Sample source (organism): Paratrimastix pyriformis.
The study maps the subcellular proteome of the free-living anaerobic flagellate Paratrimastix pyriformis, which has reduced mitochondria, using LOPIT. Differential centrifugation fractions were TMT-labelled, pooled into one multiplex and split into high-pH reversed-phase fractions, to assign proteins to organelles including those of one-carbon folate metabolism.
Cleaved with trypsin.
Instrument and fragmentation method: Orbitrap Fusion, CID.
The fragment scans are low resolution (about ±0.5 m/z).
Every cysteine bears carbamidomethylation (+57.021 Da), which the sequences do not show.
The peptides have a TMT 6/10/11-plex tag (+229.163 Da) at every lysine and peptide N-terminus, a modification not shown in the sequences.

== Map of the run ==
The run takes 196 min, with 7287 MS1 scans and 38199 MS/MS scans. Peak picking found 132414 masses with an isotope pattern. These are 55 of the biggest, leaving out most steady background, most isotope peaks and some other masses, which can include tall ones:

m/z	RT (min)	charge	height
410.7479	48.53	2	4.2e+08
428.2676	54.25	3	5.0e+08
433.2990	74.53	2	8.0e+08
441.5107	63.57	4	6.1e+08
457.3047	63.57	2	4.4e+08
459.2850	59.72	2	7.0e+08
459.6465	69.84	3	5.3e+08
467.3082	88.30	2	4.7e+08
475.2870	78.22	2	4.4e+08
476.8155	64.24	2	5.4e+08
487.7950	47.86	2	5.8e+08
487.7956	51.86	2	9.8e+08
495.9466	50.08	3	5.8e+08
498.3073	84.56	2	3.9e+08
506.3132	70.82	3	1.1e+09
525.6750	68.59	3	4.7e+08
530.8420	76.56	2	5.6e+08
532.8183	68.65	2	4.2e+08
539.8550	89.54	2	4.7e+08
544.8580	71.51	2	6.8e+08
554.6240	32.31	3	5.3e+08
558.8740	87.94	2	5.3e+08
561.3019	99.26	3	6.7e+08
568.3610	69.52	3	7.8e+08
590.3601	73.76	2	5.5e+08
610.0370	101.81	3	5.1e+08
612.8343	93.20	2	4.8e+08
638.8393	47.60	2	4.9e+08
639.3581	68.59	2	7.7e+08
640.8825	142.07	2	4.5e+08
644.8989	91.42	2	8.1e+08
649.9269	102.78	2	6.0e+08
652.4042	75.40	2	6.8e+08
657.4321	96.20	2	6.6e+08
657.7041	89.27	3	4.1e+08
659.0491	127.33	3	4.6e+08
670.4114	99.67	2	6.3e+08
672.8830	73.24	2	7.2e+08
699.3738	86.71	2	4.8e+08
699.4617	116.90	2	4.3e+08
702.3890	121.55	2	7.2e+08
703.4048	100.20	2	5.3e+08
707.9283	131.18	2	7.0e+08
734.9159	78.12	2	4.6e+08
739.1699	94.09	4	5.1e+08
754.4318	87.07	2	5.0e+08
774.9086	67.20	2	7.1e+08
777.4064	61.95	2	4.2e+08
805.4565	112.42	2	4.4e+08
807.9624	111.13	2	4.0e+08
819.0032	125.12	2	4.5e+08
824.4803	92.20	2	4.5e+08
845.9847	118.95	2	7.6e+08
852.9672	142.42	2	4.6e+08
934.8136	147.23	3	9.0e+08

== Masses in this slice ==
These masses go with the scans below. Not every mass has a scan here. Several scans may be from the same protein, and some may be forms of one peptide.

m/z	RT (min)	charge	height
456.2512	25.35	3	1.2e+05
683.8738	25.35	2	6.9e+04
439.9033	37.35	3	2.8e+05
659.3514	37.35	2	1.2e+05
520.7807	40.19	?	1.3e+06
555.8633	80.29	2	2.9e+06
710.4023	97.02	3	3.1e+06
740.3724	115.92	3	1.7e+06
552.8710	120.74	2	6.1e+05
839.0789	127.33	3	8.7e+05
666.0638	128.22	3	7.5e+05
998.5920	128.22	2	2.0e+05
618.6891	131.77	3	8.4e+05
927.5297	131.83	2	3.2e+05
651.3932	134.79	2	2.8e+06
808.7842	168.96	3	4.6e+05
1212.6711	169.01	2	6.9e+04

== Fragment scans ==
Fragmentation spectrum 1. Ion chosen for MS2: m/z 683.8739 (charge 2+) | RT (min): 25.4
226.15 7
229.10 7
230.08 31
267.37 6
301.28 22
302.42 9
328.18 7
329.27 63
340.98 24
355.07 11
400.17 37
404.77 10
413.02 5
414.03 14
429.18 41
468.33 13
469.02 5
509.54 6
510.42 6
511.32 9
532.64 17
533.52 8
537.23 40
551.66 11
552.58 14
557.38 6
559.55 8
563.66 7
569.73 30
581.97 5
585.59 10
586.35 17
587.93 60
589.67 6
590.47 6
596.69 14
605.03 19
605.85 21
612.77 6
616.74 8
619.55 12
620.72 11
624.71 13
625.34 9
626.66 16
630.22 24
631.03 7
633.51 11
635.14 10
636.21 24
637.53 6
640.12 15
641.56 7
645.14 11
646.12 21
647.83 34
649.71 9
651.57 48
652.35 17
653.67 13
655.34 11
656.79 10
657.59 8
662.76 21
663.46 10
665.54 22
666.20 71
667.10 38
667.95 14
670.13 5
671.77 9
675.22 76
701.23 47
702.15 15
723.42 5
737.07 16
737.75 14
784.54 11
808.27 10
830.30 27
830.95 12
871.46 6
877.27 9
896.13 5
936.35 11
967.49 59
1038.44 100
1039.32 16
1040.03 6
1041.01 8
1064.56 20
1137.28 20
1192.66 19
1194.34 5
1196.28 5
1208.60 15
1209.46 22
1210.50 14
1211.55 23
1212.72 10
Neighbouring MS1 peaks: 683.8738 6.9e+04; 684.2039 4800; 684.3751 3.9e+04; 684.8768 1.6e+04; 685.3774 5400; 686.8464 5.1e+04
Interpretation: VAHEAAQQQR (prob. 99%)
From: Nuclear pore complex protein (PAPYR_4394, A0ABQ8UPK1)
Ions assigned:
329.27  b1
400.17  b2
537.23  b3
630.22  y5
631.03  y5+i
666.20  b4
667.10  b4+i
701.23  y6
702.15  y6+i
808.27  b6
830.30  y7
936.35  b7
967.49  y8
1038.44  y9
1039.32  y9+i
1064.56  b8
1192.66  b9

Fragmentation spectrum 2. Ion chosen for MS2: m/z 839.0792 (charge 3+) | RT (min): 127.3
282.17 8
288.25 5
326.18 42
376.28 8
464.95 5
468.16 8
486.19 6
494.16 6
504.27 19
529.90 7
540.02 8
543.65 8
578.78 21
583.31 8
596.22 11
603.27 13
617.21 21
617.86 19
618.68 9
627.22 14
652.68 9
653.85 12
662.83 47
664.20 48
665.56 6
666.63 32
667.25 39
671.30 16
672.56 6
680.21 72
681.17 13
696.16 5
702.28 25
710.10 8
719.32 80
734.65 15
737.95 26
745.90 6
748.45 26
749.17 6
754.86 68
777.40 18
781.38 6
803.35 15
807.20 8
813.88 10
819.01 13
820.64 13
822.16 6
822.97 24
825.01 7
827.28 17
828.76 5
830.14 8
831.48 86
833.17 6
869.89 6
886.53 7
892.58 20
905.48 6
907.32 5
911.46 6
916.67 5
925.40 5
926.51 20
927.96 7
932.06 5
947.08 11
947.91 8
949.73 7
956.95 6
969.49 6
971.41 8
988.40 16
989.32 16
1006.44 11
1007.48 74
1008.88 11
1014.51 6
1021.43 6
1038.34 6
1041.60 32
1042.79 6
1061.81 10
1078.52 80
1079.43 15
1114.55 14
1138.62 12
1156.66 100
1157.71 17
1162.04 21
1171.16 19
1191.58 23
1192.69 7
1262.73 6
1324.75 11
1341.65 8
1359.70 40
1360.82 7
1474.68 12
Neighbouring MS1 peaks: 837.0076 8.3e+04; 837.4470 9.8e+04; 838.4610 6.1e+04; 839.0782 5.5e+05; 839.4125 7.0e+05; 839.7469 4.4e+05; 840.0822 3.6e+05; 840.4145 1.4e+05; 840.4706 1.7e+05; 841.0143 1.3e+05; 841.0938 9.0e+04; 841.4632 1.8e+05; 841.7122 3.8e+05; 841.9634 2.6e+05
Interpretation: ANASEEPLDPALADDLCDTLR (prob. 99%)
From: Nuclear pore complex protein (PAPYR_4394, A0ABQ8UPK1)
Ions assigned:
288.25  y2
504.27  y4
540.02  y9(2+)
596.22  y10(2+)
627.22  b10(2+)
653.85  b11-H2O(2+)
662.83  b11(2+)
664.20  y5
680.21  y12(2+)
702.28  b5
719.32  b12(2+)
737.95  y13(2+)
745.90  b13-H2O(2+)
754.86  b13(2+)
777.40  y6
803.35  b14-H2O(2+) or a6
831.48  b6
869.89  b15(2+)
892.58  y7
911.46  b7-NH3
926.51  b16(2+)
1006.44  b17(2+) or y18-H2O(2+)
1007.48  y8
1041.60  b8
1042.79  b8+i
1078.52  y9
1079.43  y9+i
1114.55  b19(2+)
1138.62  b9-H2O
1156.66  b9
1157.71  b9+i
1162.04  b20-H2O(2+)
1171.16  b20(2+)
1191.58  y10
1192.69  y10+i
1262.73  y11
1324.75  b11
1341.65  y12-H2O
1359.70  y12
1360.82  y12+i
1474.68  y13

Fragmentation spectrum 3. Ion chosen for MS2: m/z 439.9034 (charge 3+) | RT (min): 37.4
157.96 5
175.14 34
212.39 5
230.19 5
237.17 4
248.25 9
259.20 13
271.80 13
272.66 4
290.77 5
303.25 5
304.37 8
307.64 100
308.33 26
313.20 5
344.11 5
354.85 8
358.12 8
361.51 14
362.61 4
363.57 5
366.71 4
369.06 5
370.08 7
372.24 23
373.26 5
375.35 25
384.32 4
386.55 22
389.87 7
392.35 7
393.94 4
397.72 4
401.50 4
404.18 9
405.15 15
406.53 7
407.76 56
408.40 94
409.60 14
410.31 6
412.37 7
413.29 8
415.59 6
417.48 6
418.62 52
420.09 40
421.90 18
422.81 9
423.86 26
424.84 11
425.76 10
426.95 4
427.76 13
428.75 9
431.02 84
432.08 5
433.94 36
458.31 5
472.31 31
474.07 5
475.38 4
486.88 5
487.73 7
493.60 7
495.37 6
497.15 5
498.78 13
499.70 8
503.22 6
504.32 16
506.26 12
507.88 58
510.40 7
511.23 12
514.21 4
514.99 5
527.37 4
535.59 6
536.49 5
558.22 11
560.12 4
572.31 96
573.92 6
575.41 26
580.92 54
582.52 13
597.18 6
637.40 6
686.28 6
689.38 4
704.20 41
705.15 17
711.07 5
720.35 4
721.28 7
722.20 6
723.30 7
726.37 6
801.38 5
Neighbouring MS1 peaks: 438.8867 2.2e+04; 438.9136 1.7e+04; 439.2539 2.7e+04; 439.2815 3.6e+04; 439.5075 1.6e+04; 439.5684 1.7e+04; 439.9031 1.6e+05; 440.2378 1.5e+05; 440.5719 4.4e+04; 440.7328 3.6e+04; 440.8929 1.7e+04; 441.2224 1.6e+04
Interpretation: RLDEAEAER (prob. 99%)
From: Uncharacterized protein (PAPYR_7713, A0ABQ8UC85)
Ions assigned:
175.14  y1
304.37  y2
307.64  b3(2+)
372.24  b4(2+)
375.35  y3
386.55  b1
407.76  b5(2+)
433.94  prec-H2O(3+)
472.31  b6(2+)
504.32  y4
507.88  b7(2+)
572.31  b8(2+)
575.41  y5
704.20  y6
705.15  y6+i

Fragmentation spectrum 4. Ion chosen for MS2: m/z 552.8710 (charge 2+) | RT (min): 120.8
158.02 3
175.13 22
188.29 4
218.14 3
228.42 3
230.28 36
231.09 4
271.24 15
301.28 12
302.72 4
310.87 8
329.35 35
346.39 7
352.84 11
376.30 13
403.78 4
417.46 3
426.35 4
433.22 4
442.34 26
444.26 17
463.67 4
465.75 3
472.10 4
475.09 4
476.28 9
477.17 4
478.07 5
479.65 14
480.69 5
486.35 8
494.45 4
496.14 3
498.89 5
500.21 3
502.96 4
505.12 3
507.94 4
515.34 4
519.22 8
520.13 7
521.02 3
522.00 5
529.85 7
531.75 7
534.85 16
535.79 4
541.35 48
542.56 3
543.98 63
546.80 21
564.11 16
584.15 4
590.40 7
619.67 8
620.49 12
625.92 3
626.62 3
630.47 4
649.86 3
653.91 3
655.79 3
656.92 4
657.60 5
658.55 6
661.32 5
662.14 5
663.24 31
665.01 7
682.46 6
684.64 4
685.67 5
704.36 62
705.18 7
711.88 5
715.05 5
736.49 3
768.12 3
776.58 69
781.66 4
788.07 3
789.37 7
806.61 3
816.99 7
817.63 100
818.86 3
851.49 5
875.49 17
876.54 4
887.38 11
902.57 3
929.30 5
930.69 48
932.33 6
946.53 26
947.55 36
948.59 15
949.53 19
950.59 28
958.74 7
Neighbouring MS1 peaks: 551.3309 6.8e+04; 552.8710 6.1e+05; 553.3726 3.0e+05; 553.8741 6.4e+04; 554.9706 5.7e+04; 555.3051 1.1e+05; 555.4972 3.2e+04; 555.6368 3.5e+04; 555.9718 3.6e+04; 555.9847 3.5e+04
Interpretation: VLVYILR (prob. 99%)
From: Nuclear pore complex protein (PAPYR_4394, A0ABQ8UPK1)
Ions assigned:
175.13  y1
271.24  y2-NH3
301.28  a1
329.35  b1
442.34  b2
541.35  b3
543.98  prec-H2O(2+)
663.24  y5
704.36  b4
705.18  b4+i
776.58  y6
817.63  b5
930.69  b6

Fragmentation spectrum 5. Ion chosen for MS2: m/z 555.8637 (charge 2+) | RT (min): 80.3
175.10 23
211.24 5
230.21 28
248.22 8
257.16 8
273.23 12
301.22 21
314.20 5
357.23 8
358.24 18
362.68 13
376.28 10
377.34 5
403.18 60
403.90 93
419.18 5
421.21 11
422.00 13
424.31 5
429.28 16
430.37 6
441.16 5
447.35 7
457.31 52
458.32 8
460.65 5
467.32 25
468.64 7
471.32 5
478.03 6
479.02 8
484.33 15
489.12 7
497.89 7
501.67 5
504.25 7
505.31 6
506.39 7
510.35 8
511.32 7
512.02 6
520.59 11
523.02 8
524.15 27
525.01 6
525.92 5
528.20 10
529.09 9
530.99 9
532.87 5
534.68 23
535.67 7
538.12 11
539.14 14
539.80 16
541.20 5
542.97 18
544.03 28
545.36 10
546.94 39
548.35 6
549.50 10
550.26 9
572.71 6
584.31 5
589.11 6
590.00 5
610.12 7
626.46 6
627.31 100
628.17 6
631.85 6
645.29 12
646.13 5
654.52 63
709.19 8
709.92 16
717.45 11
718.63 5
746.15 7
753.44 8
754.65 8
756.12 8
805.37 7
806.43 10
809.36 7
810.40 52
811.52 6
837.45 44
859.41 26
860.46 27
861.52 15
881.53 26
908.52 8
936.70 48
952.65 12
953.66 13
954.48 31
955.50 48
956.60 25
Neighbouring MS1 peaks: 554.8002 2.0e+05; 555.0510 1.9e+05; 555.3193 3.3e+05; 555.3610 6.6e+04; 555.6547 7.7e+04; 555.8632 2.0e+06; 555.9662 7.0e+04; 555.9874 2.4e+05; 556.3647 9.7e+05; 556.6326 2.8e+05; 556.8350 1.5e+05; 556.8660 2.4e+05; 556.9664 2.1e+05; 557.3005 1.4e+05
Interpretation: AGVVAPLVR (prob. 85%)
From: a variant or close relative of Protein kinase domain-containing protein (PAPYR_10027, A0ABQ8U6Y4)
Ions assigned:
175.10  y1
257.16  y2-NH3
273.23  a1
301.22  b1
358.24  b2
429.28  a3
457.31  b3
458.32  b3+i
467.32  y4-NH3
484.33  y4
546.94  prec-H2O(2+)
627.31  b5
628.17  b5+i
654.52  y6
753.44  y7
810.40  y8
811.52  y8+i
837.45  b7
936.70  b8

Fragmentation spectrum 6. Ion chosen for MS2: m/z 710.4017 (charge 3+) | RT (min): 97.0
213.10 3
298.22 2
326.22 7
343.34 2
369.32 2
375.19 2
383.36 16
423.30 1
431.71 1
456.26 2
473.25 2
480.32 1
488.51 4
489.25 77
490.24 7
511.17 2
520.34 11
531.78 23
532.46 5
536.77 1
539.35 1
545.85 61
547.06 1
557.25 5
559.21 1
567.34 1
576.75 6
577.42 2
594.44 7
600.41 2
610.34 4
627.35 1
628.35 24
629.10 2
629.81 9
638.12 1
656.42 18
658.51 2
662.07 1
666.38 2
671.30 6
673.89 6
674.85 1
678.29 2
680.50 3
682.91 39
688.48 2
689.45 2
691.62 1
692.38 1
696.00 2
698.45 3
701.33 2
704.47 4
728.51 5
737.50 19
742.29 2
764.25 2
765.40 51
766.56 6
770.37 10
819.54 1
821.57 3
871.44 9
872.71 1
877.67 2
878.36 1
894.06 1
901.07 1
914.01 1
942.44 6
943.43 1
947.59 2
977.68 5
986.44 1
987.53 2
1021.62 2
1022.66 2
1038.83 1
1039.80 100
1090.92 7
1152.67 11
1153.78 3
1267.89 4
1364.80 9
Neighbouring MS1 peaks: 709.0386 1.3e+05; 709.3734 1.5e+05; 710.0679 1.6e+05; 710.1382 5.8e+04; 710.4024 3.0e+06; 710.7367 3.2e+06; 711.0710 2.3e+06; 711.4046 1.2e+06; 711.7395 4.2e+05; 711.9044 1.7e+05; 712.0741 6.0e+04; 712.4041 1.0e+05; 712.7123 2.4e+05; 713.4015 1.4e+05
Interpretation: LLTAHPDLPATNPALAER (prob. 99%)
From: Protein kinase domain-containing protein (PAPYR_10027, A0ABQ8U6Y4)
Ions assigned:
375.19  y3
383.36  b5(2+)
456.26  b2
489.25  b7(2+)
520.34  y10(2+)
545.85  b8(2+)
557.25  b3
576.75  y11(2+)
594.44  b9(2+)
610.34  b4-H2O
628.35  b4
629.81  b10(2+)
656.42  y6
673.89  y13-H2O(2+)
680.50  b11(2+)
682.91  y13(2+)
704.47  prec-H2O(3+)
728.51  b12-H2O(2+)
737.50  b12(2+) or a5
765.40  b5
766.56  b5+i
770.37  y7
821.57  b14(2+)
871.44  y8
942.44  y9
943.43  y9+i
977.68  b7
1021.62  y10-H2O
1039.80  y10
1152.67  y11
1153.78  y11+i
1364.80  y13

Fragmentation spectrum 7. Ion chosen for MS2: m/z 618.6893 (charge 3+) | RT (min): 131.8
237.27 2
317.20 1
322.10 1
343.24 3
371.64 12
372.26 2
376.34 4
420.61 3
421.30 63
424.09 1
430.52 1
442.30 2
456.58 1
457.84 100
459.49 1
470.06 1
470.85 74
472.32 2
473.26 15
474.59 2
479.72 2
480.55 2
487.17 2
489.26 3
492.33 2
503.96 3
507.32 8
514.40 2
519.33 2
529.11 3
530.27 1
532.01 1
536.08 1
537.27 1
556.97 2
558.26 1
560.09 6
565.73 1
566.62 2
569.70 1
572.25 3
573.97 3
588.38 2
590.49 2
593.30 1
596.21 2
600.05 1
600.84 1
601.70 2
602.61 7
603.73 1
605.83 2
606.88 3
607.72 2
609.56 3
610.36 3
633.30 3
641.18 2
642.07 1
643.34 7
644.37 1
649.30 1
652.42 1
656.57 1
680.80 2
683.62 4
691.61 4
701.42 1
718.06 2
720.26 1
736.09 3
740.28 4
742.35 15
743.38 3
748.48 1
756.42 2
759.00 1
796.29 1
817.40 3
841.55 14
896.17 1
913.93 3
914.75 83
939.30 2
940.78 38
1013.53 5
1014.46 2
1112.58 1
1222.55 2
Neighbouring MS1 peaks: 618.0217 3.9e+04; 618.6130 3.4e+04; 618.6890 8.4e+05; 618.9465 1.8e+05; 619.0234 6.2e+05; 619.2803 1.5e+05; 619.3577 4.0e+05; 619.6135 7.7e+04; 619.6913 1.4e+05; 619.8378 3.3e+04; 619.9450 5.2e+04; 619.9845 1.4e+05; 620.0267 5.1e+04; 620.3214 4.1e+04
Interpretation: AEAAAVVVPPFMVPAR (prob. 99%)
From: Nuclear pore complex protein (PAPYR_4394, A0ABQ8UPK1)
Ions assigned:
343.24  y3
371.64  b6(2+)
421.30  b7(2+)
457.84  y8(2+)
470.85  b8(2+)
473.26  a3
507.32  y9(2+)
519.33  b9(2+)
556.97  y10(2+)
572.25  b4
643.34  b5
644.37  b5+i
742.35  b6
743.38  b6+i
756.42  b13(2+)
817.40  y7
841.55  b7
914.75  y8
940.78  b8
1013.53  y9
1014.46  y9+i

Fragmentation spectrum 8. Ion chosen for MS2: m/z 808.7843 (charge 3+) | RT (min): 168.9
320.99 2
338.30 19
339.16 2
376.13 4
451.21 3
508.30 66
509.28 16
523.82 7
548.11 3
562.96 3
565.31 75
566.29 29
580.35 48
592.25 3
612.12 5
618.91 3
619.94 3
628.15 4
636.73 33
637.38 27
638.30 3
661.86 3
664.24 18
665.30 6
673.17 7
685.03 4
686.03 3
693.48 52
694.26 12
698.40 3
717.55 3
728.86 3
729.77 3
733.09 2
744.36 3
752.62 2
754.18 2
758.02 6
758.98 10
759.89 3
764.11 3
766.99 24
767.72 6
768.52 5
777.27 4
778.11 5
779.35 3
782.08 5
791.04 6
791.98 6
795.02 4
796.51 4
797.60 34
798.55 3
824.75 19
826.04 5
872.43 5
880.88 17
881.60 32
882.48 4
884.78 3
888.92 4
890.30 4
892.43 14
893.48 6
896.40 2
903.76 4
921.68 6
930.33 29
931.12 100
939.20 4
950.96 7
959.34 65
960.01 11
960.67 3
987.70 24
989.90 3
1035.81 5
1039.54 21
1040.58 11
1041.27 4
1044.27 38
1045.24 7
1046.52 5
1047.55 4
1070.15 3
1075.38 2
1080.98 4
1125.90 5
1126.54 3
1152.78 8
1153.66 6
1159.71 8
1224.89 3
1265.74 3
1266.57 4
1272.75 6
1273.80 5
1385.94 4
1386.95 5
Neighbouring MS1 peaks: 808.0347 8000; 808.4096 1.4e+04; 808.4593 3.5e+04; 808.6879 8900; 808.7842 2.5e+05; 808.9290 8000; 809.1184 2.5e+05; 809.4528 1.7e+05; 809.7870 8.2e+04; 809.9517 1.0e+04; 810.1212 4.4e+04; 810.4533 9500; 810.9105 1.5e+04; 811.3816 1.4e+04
Interpretation: SVQEGSTQLLLFDLVGGIYR (prob. 99%)
From: Protein kinase domain-containing protein (PAPYR_10027, A0ABQ8U6Y4)
Ions assigned:
338.30  y2
451.21  y3
508.30  y4
509.28  y4+i
565.31  y5
566.29  y5+i
580.35  b9(2+)
636.73  b10(2+)
664.24  y6
665.30  y6+i
693.48  b11(2+)
766.99  b12(2+)
824.75  b13(2+)
880.88  b14(2+)
892.43  y8
893.48  y8+i
930.33  b15(2+)
959.34  b16(2+)
987.70  b17(2+)
1039.54  y9
1040.58  y9+i
1044.27  b18(2+)
1046.52  b8
1047.55  b8+i
1152.78  y10
1153.66  y10+i
1159.71  b9
1265.74  y11
1272.75  b10
1273.80  b10+i

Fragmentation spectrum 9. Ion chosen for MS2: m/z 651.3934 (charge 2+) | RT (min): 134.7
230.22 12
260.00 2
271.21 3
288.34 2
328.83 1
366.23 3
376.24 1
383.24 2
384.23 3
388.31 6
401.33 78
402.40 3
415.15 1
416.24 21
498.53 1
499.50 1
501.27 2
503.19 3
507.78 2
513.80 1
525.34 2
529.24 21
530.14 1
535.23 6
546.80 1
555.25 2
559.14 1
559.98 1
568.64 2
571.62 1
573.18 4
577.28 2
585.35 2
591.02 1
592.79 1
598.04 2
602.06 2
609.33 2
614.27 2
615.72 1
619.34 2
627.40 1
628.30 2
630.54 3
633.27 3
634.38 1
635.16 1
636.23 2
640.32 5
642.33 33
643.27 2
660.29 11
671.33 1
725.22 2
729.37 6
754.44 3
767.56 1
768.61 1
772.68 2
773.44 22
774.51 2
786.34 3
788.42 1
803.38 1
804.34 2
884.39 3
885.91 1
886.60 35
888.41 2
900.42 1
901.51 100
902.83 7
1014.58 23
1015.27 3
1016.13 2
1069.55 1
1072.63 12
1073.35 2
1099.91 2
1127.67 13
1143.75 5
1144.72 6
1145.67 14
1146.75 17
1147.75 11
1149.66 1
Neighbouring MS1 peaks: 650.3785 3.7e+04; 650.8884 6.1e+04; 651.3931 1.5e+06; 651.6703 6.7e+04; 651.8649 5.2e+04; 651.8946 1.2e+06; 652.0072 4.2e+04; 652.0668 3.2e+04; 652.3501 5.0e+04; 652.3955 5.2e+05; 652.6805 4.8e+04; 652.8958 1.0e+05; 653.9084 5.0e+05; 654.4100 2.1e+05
Interpretation: WLLSGDLLR (prob. 99%)
From: Protein kinase domain-containing protein (PAPYR_10027, A0ABQ8U6Y4)
Ions assigned:
271.21  y2-NH3
384.23  y3-NH3
388.31  a1
401.33  y3
402.40  y3+i
416.24  b1
501.27  a2
529.24  b2
530.14  b2+i
573.18  y5
614.27  a3
660.29  y6
729.37  b4
773.44  y7
774.51  y7+i
786.34  b5
886.60  y8
901.51  b6
1014.58  b7
1127.67  b8

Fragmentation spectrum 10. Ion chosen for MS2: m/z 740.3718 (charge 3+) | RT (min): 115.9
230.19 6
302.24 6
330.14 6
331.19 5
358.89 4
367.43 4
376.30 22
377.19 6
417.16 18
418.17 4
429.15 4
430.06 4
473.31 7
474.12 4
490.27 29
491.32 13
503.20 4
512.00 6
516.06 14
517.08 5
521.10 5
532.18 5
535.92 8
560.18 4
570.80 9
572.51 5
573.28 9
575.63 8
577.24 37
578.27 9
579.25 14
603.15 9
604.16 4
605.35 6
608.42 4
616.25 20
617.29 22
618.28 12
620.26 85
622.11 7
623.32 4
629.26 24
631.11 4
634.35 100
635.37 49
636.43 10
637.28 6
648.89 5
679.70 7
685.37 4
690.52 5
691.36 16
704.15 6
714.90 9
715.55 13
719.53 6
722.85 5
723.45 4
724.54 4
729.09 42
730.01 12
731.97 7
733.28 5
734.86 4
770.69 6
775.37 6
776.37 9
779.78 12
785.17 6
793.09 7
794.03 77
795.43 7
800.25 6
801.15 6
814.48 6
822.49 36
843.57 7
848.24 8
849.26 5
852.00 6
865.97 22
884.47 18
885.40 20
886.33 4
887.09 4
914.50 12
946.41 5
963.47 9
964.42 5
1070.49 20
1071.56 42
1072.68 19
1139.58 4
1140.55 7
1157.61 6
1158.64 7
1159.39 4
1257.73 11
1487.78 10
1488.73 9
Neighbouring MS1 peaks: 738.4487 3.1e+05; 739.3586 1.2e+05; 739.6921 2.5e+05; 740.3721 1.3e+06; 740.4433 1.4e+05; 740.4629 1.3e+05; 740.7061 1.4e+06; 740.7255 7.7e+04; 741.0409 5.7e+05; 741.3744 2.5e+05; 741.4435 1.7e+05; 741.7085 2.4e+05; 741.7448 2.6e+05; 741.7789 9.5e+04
Interpretation: no reliable match

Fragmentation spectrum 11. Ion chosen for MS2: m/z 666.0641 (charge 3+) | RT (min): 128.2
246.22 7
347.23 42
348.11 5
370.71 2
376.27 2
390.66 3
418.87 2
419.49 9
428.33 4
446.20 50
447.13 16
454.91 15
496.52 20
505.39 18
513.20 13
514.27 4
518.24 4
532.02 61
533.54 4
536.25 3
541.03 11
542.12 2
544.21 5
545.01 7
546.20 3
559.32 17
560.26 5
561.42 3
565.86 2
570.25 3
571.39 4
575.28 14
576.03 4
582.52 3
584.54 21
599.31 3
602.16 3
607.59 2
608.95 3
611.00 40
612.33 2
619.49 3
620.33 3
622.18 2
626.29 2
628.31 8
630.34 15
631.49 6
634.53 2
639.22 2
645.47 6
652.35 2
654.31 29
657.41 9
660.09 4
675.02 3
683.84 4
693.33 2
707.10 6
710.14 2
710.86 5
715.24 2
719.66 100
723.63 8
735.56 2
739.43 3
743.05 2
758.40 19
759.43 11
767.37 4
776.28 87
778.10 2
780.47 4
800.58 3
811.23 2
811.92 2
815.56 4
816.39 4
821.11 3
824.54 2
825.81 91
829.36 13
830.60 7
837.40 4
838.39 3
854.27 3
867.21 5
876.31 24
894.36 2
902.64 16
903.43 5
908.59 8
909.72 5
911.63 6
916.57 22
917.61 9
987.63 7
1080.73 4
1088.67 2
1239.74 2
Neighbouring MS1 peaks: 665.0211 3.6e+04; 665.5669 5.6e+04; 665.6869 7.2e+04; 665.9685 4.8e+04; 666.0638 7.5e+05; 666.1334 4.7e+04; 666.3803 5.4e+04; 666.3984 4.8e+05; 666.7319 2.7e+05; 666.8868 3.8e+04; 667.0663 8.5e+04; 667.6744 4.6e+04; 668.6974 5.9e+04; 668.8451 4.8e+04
Interpretation: LGLPLGGATASAQALVTAR (prob. 99%)
From: Nuclear pore complex protein (PAPYR_4394, A0ABQ8UPK1)
Ions assigned:
347.23  y3
446.20  y4
447.13  y4+i
454.91  b8(2+)
496.52  b9-H2O(2+)
505.39  b9(2+)
513.20  b3
514.27  b3+i
532.02  b10-H2O(2+)
541.03  b10(2+)
559.32  y5
560.26  y5+i
575.28  b11-H2O(2+)
584.54  b11(2+)
611.00  b12-H2O(2+)
612.33  y6-H2O
628.31  y14-H2O(2+)
630.34  y6
631.49  y6+i
719.66  b14(2+)
758.40  y7
759.43  y7+i
776.28  b15(2+)
780.47  b6
825.81  b16(2+)
829.36  y8
837.40  b7
838.39  b7+i
876.31  b17(2+)
902.64  b18-H2O(2+)
908.59  b8
909.72  b8+i
916.57  y9
917.61  y9+i
1080.73  b10

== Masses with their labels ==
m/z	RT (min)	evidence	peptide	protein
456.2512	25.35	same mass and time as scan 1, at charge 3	VAHEAAQQQR	Nuclear pore complex protein (A0ABQ8UPK1)
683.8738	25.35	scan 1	VAHEAAQQQR	Nuclear pore complex protein (A0ABQ8UPK1)
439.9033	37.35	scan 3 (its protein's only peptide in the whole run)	RLDEAEAER	Uncharacterized protein (A0ABQ8UC85) (rests on one peptide)
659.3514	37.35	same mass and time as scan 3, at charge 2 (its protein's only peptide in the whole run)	RLDEAEAER	Uncharacterized protein (A0ABQ8UC85) (rests on one peptide)
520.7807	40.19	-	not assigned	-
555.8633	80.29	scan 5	AGVVAPLVR	a variant or close relative of Protein kinase domain-containing protein (A0ABQ8U6Y4)
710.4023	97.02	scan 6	LLTAHPDLPATNPALAER	Protein kinase domain-containing protein (A0ABQ8U6Y4)
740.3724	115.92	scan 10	not assigned	-
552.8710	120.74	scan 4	VLVYILR	Nuclear pore complex protein (A0ABQ8UPK1)
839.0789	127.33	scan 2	ANASEEPLDPALADDLCDTLR	Nuclear pore complex protein (A0ABQ8UPK1)
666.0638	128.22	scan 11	LGLPLGGATASAQALVTAR	Nuclear pore complex protein (A0ABQ8UPK1)
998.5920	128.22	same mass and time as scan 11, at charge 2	LGLPLGGATASAQALVTAR	Nuclear pore complex protein (A0ABQ8UPK1)
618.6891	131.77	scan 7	AEAAAVVVPPFMVPAR	Nuclear pore complex protein (A0ABQ8UPK1)
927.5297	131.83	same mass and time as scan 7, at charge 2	AEAAAVVVPPFMVPAR	Nuclear pore complex protein (A0ABQ8UPK1)
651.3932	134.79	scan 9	WLLSGDLLR	Protein kinase domain-containing protein (A0ABQ8U6Y4)
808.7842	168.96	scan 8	SVQEGSTQLLLFDLVGGIYR	Protein kinase domain-containing protein (A0ABQ8U6Y4)
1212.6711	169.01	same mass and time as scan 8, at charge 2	SVQEGSTQLLLFDLVGGIYR	Protein kinase domain-containing protein (A0ABQ8U6Y4)

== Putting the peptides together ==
- Scans 1, 2, 4, 7 and 11: 5 peptides of Nuclear pore complex protein (PAPYR_4394, A0ABQ8UPK1). These scans cover residues 577-597, 1008-1014, 1385-1394, 1644-1659 and 2156-2174 of its 3324 residues.
- Scans 5, 6, 8 and 9: 4 peptides of Protein kinase domain-containing protein (PAPYR_10027, A0ABQ8U6Y4) or of its close relatives.